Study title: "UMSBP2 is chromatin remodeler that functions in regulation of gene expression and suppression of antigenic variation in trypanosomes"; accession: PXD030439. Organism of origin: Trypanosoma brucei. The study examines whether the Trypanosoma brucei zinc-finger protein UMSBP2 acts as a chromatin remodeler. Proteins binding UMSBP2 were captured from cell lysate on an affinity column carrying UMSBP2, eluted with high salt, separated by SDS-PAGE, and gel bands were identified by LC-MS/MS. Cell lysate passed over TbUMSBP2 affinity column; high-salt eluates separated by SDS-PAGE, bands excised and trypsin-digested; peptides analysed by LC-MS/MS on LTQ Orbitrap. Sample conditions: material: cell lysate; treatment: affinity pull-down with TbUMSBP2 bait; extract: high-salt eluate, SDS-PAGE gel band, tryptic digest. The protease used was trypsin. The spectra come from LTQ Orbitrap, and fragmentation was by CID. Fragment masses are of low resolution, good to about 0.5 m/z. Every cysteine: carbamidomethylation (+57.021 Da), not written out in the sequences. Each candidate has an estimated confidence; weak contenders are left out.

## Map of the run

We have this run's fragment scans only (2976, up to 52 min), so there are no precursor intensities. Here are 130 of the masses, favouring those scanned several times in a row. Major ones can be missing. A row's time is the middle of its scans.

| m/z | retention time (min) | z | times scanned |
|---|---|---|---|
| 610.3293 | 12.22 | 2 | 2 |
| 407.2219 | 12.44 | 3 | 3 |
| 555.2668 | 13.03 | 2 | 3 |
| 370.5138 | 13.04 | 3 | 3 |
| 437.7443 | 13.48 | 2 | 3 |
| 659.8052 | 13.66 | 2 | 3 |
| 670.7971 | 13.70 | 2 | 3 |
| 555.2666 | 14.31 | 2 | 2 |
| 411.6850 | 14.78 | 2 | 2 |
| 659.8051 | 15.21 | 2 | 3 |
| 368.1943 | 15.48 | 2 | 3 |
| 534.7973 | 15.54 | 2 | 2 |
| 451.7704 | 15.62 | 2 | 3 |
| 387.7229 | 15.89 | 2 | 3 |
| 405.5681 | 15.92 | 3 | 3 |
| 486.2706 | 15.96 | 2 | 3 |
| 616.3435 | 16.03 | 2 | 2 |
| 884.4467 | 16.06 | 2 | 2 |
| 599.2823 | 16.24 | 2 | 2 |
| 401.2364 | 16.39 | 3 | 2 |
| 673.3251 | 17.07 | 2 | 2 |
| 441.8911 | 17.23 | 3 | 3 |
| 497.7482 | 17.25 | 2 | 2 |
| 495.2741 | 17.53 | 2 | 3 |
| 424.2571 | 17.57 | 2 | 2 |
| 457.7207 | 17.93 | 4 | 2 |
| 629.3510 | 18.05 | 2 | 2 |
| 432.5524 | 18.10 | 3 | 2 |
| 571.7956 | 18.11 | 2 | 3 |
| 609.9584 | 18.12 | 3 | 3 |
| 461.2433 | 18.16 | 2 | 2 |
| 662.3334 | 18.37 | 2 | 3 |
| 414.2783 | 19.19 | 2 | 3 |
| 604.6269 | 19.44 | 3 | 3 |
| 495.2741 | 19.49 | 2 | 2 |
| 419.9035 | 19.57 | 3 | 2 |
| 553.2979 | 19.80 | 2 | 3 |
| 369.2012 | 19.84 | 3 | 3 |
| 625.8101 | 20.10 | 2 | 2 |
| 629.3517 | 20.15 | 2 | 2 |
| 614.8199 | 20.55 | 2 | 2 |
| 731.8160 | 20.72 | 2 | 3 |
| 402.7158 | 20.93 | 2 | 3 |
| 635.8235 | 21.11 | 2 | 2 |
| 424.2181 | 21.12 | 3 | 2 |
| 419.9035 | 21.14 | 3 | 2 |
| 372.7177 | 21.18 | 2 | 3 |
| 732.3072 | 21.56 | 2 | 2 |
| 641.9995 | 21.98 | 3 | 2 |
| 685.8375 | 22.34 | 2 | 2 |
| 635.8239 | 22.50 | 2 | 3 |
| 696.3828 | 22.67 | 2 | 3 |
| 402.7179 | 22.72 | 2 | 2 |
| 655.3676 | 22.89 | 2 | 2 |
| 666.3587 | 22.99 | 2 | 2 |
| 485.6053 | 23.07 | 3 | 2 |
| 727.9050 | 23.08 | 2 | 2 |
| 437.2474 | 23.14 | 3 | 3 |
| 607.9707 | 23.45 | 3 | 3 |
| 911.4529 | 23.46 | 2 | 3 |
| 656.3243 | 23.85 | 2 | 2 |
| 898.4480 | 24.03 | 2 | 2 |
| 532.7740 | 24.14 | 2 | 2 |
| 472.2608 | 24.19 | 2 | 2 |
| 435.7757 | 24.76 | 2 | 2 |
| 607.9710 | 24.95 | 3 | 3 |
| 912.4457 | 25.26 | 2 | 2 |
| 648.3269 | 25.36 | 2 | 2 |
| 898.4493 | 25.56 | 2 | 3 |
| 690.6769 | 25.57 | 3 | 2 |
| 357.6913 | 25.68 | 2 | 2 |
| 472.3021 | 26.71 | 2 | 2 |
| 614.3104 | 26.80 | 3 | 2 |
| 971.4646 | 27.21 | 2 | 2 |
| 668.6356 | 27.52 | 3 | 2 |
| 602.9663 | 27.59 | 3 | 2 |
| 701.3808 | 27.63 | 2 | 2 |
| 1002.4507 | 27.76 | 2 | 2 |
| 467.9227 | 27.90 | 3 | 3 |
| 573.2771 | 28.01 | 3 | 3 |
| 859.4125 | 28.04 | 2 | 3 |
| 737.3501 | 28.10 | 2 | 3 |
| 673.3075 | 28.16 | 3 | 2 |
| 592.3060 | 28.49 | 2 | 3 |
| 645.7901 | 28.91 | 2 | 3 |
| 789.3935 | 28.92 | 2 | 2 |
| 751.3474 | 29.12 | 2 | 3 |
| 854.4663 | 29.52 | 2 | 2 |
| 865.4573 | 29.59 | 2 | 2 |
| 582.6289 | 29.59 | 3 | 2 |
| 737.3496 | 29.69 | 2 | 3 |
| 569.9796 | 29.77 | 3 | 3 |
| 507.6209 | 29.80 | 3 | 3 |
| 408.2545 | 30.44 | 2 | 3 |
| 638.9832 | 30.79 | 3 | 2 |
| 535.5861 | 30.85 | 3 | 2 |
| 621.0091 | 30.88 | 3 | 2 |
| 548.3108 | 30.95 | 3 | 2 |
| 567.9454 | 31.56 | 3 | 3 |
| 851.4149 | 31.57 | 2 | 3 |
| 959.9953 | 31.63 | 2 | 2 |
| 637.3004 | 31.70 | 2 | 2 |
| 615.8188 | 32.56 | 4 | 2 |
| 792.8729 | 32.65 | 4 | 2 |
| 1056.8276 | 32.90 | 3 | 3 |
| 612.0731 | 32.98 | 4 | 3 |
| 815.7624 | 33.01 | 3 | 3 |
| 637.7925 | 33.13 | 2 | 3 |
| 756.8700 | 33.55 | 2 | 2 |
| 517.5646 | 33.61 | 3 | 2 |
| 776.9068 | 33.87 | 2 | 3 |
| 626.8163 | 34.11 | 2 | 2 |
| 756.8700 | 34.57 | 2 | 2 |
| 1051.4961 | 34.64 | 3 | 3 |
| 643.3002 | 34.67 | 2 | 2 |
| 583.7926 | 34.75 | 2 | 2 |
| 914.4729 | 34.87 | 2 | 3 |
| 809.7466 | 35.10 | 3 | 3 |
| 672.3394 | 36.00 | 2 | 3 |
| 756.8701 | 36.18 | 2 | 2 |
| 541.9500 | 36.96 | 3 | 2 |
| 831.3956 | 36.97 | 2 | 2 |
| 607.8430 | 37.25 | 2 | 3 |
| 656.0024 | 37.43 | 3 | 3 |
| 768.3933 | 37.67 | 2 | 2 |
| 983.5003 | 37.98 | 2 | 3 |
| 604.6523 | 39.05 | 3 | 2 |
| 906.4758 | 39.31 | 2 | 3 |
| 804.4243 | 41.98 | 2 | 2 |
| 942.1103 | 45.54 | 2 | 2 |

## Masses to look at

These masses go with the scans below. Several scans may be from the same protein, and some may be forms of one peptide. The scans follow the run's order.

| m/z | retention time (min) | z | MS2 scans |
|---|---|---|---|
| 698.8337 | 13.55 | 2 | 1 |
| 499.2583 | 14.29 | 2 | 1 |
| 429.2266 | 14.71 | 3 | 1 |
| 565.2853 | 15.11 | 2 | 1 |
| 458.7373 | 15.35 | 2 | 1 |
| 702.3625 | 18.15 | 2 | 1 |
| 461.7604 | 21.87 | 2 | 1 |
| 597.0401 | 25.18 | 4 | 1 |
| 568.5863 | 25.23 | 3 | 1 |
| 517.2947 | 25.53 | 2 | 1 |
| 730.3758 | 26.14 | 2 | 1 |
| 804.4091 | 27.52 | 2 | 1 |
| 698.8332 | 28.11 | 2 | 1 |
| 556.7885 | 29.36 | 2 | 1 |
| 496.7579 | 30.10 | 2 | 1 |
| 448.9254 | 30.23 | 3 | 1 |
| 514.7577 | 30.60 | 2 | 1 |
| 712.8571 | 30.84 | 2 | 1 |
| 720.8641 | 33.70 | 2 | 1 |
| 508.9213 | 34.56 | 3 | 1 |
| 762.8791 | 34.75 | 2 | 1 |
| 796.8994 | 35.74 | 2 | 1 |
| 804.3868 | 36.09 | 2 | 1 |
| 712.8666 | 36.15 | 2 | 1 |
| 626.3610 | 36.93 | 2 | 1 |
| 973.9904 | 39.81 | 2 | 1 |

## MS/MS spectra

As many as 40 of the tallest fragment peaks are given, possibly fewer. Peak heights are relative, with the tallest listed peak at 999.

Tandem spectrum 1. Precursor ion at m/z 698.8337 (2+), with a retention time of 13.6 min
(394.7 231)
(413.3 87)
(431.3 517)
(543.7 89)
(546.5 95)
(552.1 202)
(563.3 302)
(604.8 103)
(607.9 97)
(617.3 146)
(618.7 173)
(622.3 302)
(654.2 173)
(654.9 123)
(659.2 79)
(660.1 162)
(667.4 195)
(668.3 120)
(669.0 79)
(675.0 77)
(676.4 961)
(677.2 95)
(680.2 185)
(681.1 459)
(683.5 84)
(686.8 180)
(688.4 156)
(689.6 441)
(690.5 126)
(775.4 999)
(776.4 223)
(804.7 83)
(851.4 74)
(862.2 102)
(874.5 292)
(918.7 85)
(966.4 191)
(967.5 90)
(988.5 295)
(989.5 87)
Possible sequences:
1. AAEHNVSAADQGAR (99%)
Protein: EF-hand domain-containing protein (Tb11.01.3960, Q382W6)
Assigned peaks: {"y4": 431.3, "y6": 617.3, "y7": 688.4, "y8": 775.4, "y9": 874.5, "y10": 988.5, "y11^2": 563.3, "b6": 622.3, "b9": 851.4, "b10": 966.4, "y4-18": 413.3, "parent-18^2": 689.6, "y8 isotope": 776.4, "b10 isotope": 967.5, "y10 isotope": 989.5}

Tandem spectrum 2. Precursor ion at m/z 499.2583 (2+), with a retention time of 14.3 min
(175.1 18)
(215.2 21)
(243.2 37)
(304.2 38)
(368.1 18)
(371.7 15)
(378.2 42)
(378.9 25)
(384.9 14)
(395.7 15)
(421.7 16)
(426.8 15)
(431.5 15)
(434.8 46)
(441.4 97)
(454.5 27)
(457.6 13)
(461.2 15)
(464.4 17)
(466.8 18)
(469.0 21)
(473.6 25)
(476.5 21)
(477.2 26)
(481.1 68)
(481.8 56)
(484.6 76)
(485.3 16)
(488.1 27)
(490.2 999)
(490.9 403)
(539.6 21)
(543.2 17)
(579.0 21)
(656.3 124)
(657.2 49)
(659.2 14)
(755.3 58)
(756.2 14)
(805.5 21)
Possible sequences:
1. ELVSQHER (99%)
Protein: EF-hand domain-containing protein (Tb11.01.3960, Q382W6)
Assigned peaks: {"y1": 175.1, "y2": 304.2, "y3": 441.4, "y5": 656.3, "y6": 755.3, "y6^2": 378.2, "y7^2": 434.8, "b2": 243.2, "b7-18": 805.5, "a2": 215.2, "parent-18^2": 490.2, "y5 isotope": 657.2, "y6 isotope": 756.2}

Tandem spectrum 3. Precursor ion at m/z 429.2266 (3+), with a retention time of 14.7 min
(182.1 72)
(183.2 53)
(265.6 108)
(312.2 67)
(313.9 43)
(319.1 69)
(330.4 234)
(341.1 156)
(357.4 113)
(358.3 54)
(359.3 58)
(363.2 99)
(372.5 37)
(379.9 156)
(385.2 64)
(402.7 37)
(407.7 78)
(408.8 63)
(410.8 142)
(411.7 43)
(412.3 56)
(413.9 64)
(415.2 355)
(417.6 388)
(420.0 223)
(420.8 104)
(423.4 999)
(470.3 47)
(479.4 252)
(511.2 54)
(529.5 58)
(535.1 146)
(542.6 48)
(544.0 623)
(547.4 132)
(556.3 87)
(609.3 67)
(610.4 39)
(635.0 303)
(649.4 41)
Possible sequences:
1. QAEQAVEQARR (99%)
Protein: EF-hand domain-containing protein (Tb11.01.3960, Q382W6)
Assigned peaks: {"y4^2": 265.6, "y5^2": 330.4, "y6^2": 379.9, "y7^2": 415.2, "y8^2": 479.4, "y9^2": 544.0, "y9^3": 363.2, "b10^2": 556.3, "y3-17": 385.2, "b2-18": 182.1, "b3-17": 312.2, "b6-18": 609.3, "b10-18^2": 547.4, "parent-18^3": 423.4}

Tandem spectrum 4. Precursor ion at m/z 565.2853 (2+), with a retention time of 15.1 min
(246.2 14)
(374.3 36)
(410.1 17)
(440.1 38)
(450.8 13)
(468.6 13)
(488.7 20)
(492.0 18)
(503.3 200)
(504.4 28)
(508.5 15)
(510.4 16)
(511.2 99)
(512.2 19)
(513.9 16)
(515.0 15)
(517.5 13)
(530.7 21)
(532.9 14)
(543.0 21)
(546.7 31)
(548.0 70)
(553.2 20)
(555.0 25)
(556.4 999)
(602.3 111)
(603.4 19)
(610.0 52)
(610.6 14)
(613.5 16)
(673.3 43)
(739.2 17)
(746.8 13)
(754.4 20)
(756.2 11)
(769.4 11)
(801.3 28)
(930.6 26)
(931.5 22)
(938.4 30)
Possible sequences:
1. QAEQAVEQAR (99%)
Protein: EF-hand domain-containing protein (Tb11.01.3960, Q382W6)
Assigned peaks: {"y3": 374.3, "y4": 503.3, "y5": 602.3, "y6": 673.3, "y7": 801.3, "y8": 930.6, "b4-17": 440.1, "b5-17": 511.2, "b9-17": 938.4, "parent-18^2": 556.4, "y4 isotope": 504.4, "b5-17 isotope": 512.2, "y5 isotope": 603.4}

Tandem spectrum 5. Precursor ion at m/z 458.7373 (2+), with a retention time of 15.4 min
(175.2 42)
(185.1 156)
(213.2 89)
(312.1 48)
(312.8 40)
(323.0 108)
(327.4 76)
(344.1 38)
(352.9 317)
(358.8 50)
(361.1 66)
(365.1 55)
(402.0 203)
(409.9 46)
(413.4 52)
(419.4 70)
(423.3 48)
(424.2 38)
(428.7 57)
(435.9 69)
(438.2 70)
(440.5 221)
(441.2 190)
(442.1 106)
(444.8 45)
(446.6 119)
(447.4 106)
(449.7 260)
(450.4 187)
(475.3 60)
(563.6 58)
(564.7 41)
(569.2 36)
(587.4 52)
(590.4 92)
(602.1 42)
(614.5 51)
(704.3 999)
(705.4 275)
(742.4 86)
Possible sequences:
1. LVNDYHR (99%)
Protein: Aminopeptidase P1, putative (Tb03.30P12.1110, Q57ZA2)
Assigned peaks: {"y1": 175.2, "y3": 475.3, "y4": 590.4, "y5": 704.3, "y5^2": 352.9, "b2": 213.2, "b3": 327.4, "b6": 742.4, "b5-18": 587.4, "a2": 185.1, "parent-18^2": 449.7, "y5 isotope": 705.4}

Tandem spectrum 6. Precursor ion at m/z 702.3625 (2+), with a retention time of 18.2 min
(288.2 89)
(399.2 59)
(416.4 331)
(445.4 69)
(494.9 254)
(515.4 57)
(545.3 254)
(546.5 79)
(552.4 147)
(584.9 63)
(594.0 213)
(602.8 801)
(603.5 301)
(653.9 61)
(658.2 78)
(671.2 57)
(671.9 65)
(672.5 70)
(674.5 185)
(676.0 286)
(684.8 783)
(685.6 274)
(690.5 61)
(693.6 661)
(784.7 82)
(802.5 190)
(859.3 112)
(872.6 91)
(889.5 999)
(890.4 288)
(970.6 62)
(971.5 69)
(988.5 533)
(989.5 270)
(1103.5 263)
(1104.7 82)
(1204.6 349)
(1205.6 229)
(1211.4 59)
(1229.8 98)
Possible sequences:
1. AQTDVSQEEKLR (99%)
Protein: EF-hand domain-containing protein (Tb11.01.3960, Q382W6)
Assigned peaks: {"y2": 288.2, "y3": 416.4, "y4": 545.3, "y5": 674.5, "y6": 802.5, "y7": 889.5, "y7^2": 445.4, "y8^2": 494.9, "y9": 1103.5, "y9^2": 552.4, "y10": 1204.6, "y10^2": 602.8, "b5": 515.4, "b8": 859.3, "b11": 1229.8, "y7-17": 872.6, "y10-18^2": 594.0, "b11-18": 1211.4, "y8 or b9": 988.5, "parent-18^2": 693.6, "y4 isotope": 546.5, "y7 isotope": 890.4, "y9 isotope": 1104.7, "y10 isotope": 1205.6}

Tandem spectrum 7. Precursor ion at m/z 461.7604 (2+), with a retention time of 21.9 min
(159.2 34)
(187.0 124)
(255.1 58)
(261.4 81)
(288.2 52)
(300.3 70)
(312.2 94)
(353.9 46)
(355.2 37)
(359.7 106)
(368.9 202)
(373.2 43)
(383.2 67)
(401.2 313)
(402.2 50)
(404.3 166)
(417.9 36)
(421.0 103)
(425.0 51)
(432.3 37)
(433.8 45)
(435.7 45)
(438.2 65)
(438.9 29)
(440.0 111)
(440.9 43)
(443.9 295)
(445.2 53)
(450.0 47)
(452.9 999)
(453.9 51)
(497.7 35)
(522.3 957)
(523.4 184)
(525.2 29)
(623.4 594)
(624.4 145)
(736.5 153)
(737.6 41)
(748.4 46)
Possible sequences:
1. DALTPHLR (99%)
Protein: Aminopeptidase P1, putative (Tb03.30P12.1110, Q57ZA2)
Assigned peaks: {"y2": 288.2, "y4": 522.3, "y5": 623.4, "y5^2": 312.2, "y6": 736.5, "y6^2": 368.9, "y7^2": 404.3, "b2": 187.0, "b3": 300.3, "b4": 401.2, "b7": 748.4, "y6-18^2": 359.7, "b4-18": 383.2, "a2": 159.2, "a4": 373.2, "parent-18^2": 452.9, "b4 isotope": 402.2, "y4 isotope": 523.4, "y5 isotope": 624.4, "y6 isotope": 737.6}

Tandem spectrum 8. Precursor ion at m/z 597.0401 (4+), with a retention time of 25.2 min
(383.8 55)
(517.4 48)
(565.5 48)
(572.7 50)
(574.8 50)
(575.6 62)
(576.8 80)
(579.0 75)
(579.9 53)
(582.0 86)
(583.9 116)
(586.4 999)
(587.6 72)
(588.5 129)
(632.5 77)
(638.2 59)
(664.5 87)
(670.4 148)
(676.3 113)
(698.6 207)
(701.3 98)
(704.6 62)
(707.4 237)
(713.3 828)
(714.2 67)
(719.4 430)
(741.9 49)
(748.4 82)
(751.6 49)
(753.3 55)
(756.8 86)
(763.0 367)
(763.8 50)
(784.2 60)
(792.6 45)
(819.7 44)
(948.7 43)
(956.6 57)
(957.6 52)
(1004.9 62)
Possible sequences: no confident match

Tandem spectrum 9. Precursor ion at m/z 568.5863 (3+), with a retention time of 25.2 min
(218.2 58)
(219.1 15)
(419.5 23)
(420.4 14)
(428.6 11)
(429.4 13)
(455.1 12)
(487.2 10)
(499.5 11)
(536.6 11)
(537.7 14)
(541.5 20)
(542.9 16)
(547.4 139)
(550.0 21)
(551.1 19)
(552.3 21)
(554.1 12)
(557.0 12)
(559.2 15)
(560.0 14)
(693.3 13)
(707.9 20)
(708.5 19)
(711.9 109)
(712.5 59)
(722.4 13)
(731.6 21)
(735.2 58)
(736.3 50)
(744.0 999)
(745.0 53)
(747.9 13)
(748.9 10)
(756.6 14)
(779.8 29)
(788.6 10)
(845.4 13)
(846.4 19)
Possible sequences: unassigned

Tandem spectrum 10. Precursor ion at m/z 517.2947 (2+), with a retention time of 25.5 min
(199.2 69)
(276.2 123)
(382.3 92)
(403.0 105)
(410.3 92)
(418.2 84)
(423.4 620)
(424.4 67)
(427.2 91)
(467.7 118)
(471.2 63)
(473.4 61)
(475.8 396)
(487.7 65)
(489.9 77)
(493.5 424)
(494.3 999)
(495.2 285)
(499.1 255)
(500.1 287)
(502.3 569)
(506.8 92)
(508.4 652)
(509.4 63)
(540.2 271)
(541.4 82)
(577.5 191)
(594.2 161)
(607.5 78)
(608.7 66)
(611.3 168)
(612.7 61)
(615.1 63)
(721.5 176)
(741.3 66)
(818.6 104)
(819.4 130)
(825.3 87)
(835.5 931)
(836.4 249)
Possible sequences:
1. VVNNLAFTR (99%)
Protein: Adenosine deaminase (Tb08.29H22.450, Q57W08)
Assigned peaks: {"y2": 276.2, "y3": 423.4, "y4": 494.3, "y5": 607.5, "y6": 721.5, "y7": 835.5, "y7^2": 418.2, "y8^2": 467.7, "b2": 199.2, "b4": 427.2, "b5": 540.2, "b6": 611.3, "b4-17": 410.3, "b7-17": 741.3, "parent-18^2": 508.4, "y3 isotope": 424.4, "y4 isotope": 495.2, "b5 isotope": 541.4, "y7 isotope": 836.4}

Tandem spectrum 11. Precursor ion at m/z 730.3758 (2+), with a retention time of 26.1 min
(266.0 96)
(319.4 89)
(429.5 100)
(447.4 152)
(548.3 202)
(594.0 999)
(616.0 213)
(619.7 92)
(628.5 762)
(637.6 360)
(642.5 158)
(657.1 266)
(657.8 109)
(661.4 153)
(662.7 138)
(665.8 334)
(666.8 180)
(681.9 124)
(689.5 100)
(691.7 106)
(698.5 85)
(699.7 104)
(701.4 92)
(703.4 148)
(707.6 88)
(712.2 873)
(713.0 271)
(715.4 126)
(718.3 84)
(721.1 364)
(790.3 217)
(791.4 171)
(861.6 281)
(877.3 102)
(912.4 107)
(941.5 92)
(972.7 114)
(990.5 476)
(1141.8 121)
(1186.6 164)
Possible sequences:
1. VSSPVEAELTQSGR (99%)
Protein: Aminopeptidase P1, putative (Tb03.30P12.1110, Q57ZA2)
Assigned peaks: {"y3": 319.4, "y4": 447.4, "y5": 548.3, "y6": 661.4, "y7": 790.3, "y8": 861.6, "y9": 990.5, "y11": 1186.6, "y11^2": 594.0, "y12^2": 637.6, "b9": 912.4, "b11": 1141.8, "y12-18^2": 628.5, "parent-18^2": 721.1}

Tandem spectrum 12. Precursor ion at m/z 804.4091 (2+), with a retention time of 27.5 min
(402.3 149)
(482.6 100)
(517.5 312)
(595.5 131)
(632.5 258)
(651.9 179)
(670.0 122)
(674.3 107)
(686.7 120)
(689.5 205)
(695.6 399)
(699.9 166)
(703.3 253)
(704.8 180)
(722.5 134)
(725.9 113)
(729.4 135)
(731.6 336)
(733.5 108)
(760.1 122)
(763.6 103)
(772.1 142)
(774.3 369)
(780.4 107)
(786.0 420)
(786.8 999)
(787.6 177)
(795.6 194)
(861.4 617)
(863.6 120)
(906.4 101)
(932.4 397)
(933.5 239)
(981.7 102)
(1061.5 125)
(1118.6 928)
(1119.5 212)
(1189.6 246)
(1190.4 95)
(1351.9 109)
Possible sequences:
1. AFSLAGEASAADDKVR (99%)
Protein: EF-hand domain-containing protein (Tb11.01.3960, Q382W6)
Assigned peaks: {"y3": 402.3, "y4": 517.5, "y5": 632.5, "y6": 703.3, "y7": 774.3, "y8": 861.4, "y9": 932.4, "y10": 1061.5, "y11": 1118.6, "y12": 1189.6, "y12^2": 595.5, "y13^2": 651.9, "y14^2": 695.6, "y15-18^2": 760.1, "b8-18": 729.4, "parent-18^2": 795.6, "y9 isotope": 933.5, "y11 isotope": 1119.5}

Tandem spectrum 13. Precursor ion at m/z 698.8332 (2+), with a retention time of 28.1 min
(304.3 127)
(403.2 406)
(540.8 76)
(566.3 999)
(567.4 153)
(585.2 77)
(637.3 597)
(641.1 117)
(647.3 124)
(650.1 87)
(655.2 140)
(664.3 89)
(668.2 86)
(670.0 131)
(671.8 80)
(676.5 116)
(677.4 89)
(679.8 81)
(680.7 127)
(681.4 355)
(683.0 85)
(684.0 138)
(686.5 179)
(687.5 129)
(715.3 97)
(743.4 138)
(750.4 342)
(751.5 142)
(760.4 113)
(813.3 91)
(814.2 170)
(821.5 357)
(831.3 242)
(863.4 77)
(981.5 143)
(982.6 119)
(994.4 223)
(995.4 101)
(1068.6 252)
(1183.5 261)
Possible sequences:
1. VNDSCALAYVER (99%)
Protein: Aminopeptidase P1, putative (Tb03.30P12.1110, Q57ZA2)
Assigned peaks: {"y2": 304.3, "y3": 403.2, "y4": 566.3, "y5": 637.3, "y6": 750.4, "y7": 821.5, "y8": 981.5, "y9": 1068.6, "y10": 1183.5, "b6": 647.3, "b7": 760.4, "b8": 831.3, "b9": 994.4, "b7-17": 743.4, "b8-18": 813.3, "y4 isotope": 567.4, "y6 isotope": 751.5, "b9 isotope": 995.4}

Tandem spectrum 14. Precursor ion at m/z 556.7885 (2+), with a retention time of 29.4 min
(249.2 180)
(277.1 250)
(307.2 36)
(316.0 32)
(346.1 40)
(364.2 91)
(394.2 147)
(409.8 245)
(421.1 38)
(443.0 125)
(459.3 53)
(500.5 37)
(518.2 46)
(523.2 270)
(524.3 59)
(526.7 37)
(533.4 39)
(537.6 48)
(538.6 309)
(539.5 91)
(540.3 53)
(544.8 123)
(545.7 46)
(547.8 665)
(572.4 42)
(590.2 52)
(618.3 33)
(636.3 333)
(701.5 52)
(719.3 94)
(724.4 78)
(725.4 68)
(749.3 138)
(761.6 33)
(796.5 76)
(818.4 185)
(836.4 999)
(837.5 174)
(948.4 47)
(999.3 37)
Possible sequences:
1. LYSLLESCK (99%)
Protein: Aminopeptidase P1, putative (Tb03.30P12.1110, Q57ZA2)
Assigned peaks: {"y2": 307.2, "y3": 394.2, "y4": 523.2, "y5": 636.3, "y6": 749.3, "y7": 836.4, "y8": 999.3, "b2": 277.1, "b3": 364.2, "b5": 590.2, "b6": 719.3, "y5-18": 618.3, "y7-18": 818.4, "y7-18^2": 409.8, "b3-18": 346.1, "b4-18": 459.3, "b5-18": 572.4, "b8-18": 948.4, "a2": 249.2, "parent-18^2": 547.8, "y4 isotope": 524.3, "y7 isotope": 837.5}

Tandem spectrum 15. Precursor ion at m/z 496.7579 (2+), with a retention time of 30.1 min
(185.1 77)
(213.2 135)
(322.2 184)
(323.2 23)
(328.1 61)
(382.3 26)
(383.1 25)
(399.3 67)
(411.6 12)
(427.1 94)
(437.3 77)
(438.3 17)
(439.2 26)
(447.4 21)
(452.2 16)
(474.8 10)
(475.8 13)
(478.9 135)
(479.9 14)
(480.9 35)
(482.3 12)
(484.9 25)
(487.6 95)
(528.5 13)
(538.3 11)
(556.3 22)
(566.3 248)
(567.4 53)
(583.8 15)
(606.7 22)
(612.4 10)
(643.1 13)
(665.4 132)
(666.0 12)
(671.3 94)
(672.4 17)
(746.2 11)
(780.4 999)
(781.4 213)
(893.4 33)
Possible sequences:
1. VLDVEDFR (99%)
Protein: EF-hand domain-containing protein (Tb11.01.3960, Q382W6)
Assigned peaks: {"y2": 322.2, "y3": 437.3, "y4": 566.3, "y5": 665.4, "y6": 780.4, "y7": 893.4, "y7^2": 447.4, "b2": 213.2, "b3": 328.1, "b4": 427.1, "b5": 556.3, "b6": 671.3, "b5-18": 538.3, "a2": 185.1, "a4": 399.3, "parent-18^2": 487.6, "y3 isotope": 438.3, "y4 isotope": 567.4, "b6 isotope": 672.4, "y6 isotope": 781.4}

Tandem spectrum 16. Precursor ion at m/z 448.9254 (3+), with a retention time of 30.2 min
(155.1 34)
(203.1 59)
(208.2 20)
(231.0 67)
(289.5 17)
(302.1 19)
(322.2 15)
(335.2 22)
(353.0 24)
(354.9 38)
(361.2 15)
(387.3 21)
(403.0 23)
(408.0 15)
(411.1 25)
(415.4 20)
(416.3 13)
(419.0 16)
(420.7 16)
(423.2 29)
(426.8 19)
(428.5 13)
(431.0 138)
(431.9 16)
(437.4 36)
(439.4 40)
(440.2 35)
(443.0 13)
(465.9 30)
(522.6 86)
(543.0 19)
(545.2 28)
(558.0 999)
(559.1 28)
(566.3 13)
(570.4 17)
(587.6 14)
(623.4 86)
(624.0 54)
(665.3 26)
Possible sequences:
1. VMALVEELKGQK (90%)
Protein: Aminopeptidase P1, putative (Tb03.30P12.1110, Q57ZA2)
Assigned peaks: {"y8^2": 465.9, "y9^2": 522.6, "y10^2": 558.0, "y11^2": 623.4, "b2": 231.0, "a2": 203.1}

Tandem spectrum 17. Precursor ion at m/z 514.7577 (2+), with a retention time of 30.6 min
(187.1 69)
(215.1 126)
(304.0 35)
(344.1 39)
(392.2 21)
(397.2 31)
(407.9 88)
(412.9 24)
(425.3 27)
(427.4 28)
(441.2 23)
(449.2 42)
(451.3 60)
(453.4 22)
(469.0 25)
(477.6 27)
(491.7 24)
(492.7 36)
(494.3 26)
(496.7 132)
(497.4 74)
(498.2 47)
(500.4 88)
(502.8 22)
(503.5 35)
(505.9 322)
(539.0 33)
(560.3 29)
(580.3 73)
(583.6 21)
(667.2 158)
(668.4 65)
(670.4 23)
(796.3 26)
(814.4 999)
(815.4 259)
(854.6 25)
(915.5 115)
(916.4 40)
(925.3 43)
Possible sequences:
1. ITFSEFER (99%)
Protein: EF-hand domain-containing protein (Tb11.01.3960, Q382W6)
Assigned peaks: {"y2": 304.0, "y3": 451.3, "y4": 580.3, "y5": 667.2, "y6": 814.4, "y6^2": 407.9, "y7": 915.5, "b2": 215.1, "b4": 449.2, "y6-18": 796.3, "b3-18": 344.1, "b5-18": 560.3, "a2": 187.1, "parent-18^2": 505.9, "y5 isotope": 668.4, "y6 isotope": 815.4, "y7 isotope": 916.4}

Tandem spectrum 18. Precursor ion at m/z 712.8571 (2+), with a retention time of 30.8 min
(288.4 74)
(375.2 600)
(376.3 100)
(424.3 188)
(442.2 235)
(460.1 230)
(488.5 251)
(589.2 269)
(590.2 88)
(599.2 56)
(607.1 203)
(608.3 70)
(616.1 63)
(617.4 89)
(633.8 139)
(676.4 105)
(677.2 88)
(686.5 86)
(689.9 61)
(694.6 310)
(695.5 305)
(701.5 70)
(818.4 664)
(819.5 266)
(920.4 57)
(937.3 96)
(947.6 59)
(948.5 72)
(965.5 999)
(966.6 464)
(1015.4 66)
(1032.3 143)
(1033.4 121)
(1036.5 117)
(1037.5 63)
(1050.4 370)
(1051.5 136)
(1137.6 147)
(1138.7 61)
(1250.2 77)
Possible sequences:
1. SAETAFSNEISLR (99%)
Protein: EF-hand domain-containing protein (Tb11.01.3960, Q382W6)
Assigned peaks: {"y2": 288.4, "y3": 375.2, "y4": 488.5, "y5": 617.4, "y7": 818.4, "y8": 965.5, "y9": 1036.5, "y10": 1137.6, "y11^2": 633.8, "b5": 460.1, "b6": 607.1, "b9": 937.3, "b10": 1050.4, "y5-18": 599.2, "y8-18": 947.6, "y8-17": 948.5, "b5-18": 442.2, "b6-18": 589.2, "b7-18": 676.4, "b9-17": 920.4, "b10-18": 1032.3, "y3 isotope": 376.3, "b6-18 isotope": 590.2, "b6 isotope": 608.3, "y7 isotope": 819.5, "y8 isotope": 966.6, "y9 isotope": 1037.5, "b10 isotope": 1051.5, "y10 isotope": 1138.7}

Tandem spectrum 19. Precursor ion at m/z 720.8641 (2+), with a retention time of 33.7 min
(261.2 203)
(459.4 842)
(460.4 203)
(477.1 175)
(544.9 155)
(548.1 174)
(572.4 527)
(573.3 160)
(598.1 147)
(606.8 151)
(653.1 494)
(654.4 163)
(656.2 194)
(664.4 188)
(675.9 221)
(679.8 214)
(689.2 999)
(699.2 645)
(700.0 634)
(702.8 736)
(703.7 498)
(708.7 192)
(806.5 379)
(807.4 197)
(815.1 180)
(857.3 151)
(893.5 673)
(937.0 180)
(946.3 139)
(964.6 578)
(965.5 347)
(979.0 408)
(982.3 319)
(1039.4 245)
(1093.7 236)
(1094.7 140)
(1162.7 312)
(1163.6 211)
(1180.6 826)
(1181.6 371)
Possible sequences:
1. LM[Oxidation]SEASSFLGNLR (99%)
Protein: EF-hand domain-containing protein (Tb11.01.3960, Q382W6)
Assigned peaks: {"y4": 459.4, "y5": 572.4, "y7": 806.5, "y8": 893.5, "y9": 964.6, "y10": 1093.7, "y11": 1180.6, "y12^2": 664.4, "b2": 261.2, "b10": 1039.4, "y4 isotope": 460.4, "y5 isotope": 573.3, "y7 isotope": 807.4, "y9 isotope": 965.5, "y10 isotope": 1094.7, "y11 isotope": 1181.6}

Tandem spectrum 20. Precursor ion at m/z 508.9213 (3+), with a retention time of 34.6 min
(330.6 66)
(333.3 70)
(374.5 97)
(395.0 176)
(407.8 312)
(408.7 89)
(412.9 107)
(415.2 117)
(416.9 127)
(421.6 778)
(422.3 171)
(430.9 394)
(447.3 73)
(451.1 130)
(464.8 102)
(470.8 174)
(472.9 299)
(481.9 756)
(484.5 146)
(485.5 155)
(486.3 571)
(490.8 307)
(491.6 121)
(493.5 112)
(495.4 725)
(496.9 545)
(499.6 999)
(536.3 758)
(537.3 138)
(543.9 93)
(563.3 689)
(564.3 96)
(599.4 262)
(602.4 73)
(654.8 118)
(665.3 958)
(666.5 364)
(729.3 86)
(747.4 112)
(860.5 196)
Possible sequences:
1. DGHPGVPSLEDFVR (90%)
Protein: Aminopeptidase P1, putative (Tb03.30P12.1110, Q57ZA2)
Assigned peaks: {"y4": 536.3, "y5": 665.3, "y5^2": 333.3, "y8^2": 481.9, "y13^3": 470.8, "b6": 563.3, "b7^2": 330.6, "b8": 747.4, "b8^2": 374.5, "b9": 860.5, "b9^2": 430.9, "b10^2": 495.4, "y8-18^2": 472.9, "y11-18^2": 599.4, "b5-17": 447.3, "b10-18^2": 486.3, "b11-18^2": 543.9, "y4 isotope": 537.3, "b6 isotope": 564.3, "y5 isotope": 666.5}

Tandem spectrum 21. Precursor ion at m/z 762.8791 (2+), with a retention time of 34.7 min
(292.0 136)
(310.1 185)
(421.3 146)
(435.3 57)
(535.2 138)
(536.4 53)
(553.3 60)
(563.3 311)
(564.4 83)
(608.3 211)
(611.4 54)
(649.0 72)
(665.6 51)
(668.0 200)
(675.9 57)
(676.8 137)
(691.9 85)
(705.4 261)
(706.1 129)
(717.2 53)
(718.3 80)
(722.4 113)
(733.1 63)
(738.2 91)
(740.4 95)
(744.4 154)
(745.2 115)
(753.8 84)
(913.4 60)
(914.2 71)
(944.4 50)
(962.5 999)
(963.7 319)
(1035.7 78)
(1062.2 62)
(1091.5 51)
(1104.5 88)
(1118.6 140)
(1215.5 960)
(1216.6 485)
Possible sequences:
1. DGHPGVPSLEDFVR (99%)
Protein: Aminopeptidase P1, putative (Tb03.30P12.1110, Q57ZA2)
Assigned peaks: {"y3": 421.3, "y8": 962.5, "y10": 1118.6, "y11": 1215.5, "y11^2": 608.3, "y12^2": 676.8, "y13^2": 705.4, "b3": 310.1, "b6": 563.3, "b11": 1104.5, "b13^2": 675.9, "y8-18": 944.4, "y12-18^2": 668.0, "b3-18": 292.0, "parent-18^2": 753.8, "b6 isotope": 564.4, "y8 isotope": 963.7, "y11 isotope": 1216.6}

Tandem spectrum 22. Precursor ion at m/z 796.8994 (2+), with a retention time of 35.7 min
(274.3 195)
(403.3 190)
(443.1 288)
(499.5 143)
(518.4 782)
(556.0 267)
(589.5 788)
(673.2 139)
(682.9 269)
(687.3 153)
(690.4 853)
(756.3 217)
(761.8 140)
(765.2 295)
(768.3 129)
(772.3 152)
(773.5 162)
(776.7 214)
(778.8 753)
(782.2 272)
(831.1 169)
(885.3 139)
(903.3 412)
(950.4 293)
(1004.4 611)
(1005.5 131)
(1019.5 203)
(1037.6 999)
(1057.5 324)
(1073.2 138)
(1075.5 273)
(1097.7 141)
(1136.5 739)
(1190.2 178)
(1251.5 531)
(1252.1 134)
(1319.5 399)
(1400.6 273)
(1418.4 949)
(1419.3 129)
Possible sequences:
1. DLIDVSM[Oxidation]LTADEVR (99%)
Protein: Aminopeptidase P1, putative (Tb03.30P12.1110, Q57ZA2)
Assigned peaks: {"y2": 274.3, "y3": 403.3, "y4": 518.4, "y5": 589.5, "y6": 690.4, "y8": 950.4, "y9": 1037.6, "y10": 1136.5, "y11": 1251.5, "y12^2": 682.9, "b5": 556.0, "b8": 903.3, "b9": 1004.4, "b10": 1075.5, "b12": 1319.5, "b13": 1418.4, "y6-17": 673.2, "y9-18": 1019.5, "b7-18": 772.3, "b8-18": 885.3, "b10-18": 1057.5, "b13-18": 1400.6, "b9 isotope": 1005.5, "b13 isotope": 1419.3}

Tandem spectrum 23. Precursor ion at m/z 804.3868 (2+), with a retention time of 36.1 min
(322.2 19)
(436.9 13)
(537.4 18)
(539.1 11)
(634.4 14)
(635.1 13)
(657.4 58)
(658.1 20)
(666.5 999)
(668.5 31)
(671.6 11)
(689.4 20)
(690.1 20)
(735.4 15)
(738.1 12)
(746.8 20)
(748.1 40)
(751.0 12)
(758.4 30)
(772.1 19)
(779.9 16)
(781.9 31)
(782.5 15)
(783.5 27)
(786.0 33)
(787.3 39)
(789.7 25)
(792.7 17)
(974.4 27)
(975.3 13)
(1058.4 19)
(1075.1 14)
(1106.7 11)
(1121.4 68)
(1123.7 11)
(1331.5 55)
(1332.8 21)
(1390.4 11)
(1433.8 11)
Possible sequences:
1. LYPIM[Oxidation]TDCLYFR (99%)
Protein: EF-hand domain-containing protein (Tb11.01.3960, Q382W6)
Assigned peaks: {"y5": 758.4, "y7": 974.4, "y8": 1121.4, "y10": 1331.5, "y10^2": 666.5, "y11^2": 748.1, "y10-18^2": 657.4, "y7 isotope": 975.3}

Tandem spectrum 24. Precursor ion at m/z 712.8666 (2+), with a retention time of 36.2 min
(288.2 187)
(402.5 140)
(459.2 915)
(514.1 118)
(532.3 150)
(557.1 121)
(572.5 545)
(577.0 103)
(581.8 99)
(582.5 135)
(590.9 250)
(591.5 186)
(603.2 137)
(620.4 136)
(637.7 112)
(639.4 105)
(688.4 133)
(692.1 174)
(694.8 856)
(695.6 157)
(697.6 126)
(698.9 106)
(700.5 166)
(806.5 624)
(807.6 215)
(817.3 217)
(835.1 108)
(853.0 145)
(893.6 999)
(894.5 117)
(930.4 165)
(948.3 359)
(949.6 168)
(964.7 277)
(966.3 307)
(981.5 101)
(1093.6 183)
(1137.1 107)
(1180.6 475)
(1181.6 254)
Against scan 19, the neutral mass is about 16.00 Da lighter. The peaks in common include scan 19's y4, y5, y7, y8, y9, y10 and y11.
Possible sequences:
1. LMSEASSFLGNLR (99%)
Protein: EF-hand domain-containing protein (Tb11.01.3960, Q382W6)
Assigned peaks: {"y2": 288.2, "y3": 402.5, "y4": 459.2, "y5": 572.5, "y7": 806.5, "y8": 893.6, "y9": 964.7, "y10": 1093.6, "y11": 1180.6, "y11^2": 590.9, "b5": 532.3, "b9": 966.3, "b7-18": 688.4, "y7 isotope": 807.6, "y8 isotope": 894.5, "y11 isotope": 1181.6}

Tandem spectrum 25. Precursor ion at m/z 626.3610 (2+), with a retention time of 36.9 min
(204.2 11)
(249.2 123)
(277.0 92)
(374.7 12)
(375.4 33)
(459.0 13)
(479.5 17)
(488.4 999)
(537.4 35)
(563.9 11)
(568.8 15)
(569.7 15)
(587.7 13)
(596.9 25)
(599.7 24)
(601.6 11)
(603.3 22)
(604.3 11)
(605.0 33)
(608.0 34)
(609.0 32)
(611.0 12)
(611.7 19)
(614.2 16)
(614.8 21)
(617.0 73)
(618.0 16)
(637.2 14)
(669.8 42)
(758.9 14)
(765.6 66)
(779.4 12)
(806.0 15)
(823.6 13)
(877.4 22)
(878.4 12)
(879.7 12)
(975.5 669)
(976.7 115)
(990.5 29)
Possible sequences: unassigned

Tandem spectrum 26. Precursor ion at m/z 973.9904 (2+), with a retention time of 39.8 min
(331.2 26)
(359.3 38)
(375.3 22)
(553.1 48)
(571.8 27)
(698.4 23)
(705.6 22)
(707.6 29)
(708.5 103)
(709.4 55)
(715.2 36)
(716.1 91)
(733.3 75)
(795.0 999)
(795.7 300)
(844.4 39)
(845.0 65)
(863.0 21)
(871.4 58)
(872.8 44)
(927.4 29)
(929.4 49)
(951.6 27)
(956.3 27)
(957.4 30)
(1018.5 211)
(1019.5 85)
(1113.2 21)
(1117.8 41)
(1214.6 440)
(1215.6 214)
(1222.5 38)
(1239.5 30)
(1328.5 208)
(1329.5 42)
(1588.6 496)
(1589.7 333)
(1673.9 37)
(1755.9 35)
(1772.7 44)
Possible sequences:
1. GSDVPYNPVFYSYALVR (99%)
Protein: Aminopeptidase P1, putative (Tb03.30P12.1110, Q57ZA2)
Assigned peaks: {"y6": 708.5, "y7": 871.4, "y8": 1018.5, "y10": 1214.6, "y11": 1328.5, "y13": 1588.6, "y13^2": 795.0, "y14^2": 844.4, "b4": 359.3, "b7": 733.3, "b9": 929.4, "b11": 1239.5, "b15": 1673.9, "b16": 1772.7, "b7-18": 715.2, "b7-17": 716.1, "b11-17": 1222.5, "b16-17": 1755.9, "a4": 331.2, "y6 isotope": 709.4, "y8 isotope": 1019.5, "y10 isotope": 1215.6, "y11 isotope": 1329.5, "y13 isotope": 1589.7}

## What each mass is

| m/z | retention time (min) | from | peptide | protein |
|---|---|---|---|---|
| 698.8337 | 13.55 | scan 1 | AAEHNVSAADQGAR | EF-hand domain-containing protein (Q382W6) |
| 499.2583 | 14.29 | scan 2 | ELVSQHER | EF-hand domain-containing protein (Q382W6) |
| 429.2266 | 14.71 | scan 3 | QAEQAVEQARR | EF-hand domain-containing protein (Q382W6) |
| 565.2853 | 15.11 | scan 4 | QAEQAVEQAR | EF-hand domain-containing protein (Q382W6) |
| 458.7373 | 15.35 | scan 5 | LVNDYHR | Aminopeptidase P1, putative (Q57ZA2) |
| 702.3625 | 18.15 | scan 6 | AQTDVSQEEKLR | EF-hand domain-containing protein (Q382W6) |
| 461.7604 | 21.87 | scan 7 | DALTPHLR | Aminopeptidase P1, putative (Q57ZA2) |
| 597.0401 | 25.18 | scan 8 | not assigned | - |
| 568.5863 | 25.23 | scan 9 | not assigned | - |
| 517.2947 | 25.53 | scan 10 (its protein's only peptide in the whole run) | VVNNLAFTR | Tb08.29H22.450 (rests on one peptide) |
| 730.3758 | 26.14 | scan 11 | VSSPVEAELTQSGR | Aminopeptidase P1, putative (Q57ZA2) |
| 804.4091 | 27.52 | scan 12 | AFSLAGEASAADDKVR | EF-hand domain-containing protein (Q382W6) |
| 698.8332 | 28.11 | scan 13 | VNDSCALAYVER | Aminopeptidase P1, putative (Q57ZA2) |
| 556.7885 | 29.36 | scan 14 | LYSLLESCK | Aminopeptidase P1, putative (Q57ZA2) |
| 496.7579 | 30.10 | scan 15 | VLDVEDFR | EF-hand domain-containing protein (Q382W6) |
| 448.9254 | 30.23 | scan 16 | VMALVEELKGQK | Aminopeptidase P1, putative (Q57ZA2) |
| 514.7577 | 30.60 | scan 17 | ITFSEFER | EF-hand domain-containing protein (Q382W6) |
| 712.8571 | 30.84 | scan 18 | SAETAFSNEISLR | EF-hand domain-containing protein (Q382W6) |
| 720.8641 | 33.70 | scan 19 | LM[Oxidation]SEASSFLGNLR | EF-hand domain-containing protein (Q382W6) |
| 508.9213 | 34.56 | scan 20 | DGHPGVPSLEDFVR | Aminopeptidase P1, putative (Q57ZA2) |
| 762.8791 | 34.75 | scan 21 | DGHPGVPSLEDFVR | Aminopeptidase P1, putative (Q57ZA2) |
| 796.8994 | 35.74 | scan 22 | DLIDVSM[Oxidation]LTADEVR | Aminopeptidase P1, putative (Q57ZA2) |
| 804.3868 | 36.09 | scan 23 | LYPIM[Oxidation]TDCLYFR | EF-hand domain-containing protein (Q382W6) |
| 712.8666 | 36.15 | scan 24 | LMSEASSFLGNLR | EF-hand domain-containing protein (Q382W6) |
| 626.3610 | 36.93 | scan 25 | not assigned | - |
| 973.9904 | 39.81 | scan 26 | GSDVPYNPVFYSYALVR | Aminopeptidase P1, putative (Q57ZA2) |

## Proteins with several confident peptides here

- Scans 1, 2, 3, 4, 6, 12, 15, 17, 18, 19, 23 and 24: 11 peptides of EF-hand domain-containing protein (Tb11.01.3960, Q382W6). These scans cover residues 34-46, 176-187, 200-207, 237-244, 248-259, 282-292, 378-393, 450-463, 533-540 and 563-575 of its 587 residues.
- Scans 5, 7, 11, 13, 14, 16, 20, 21, 22 and 26: 9 peptides of Aminopeptidase P1, putative (Tb03.30P12.1110, Q57ZA2). These scans cover residues 89-102, 170-181, 201-217, 233-246, 283-291, 559-579, 583-590 and 592-603 of its 615 residues.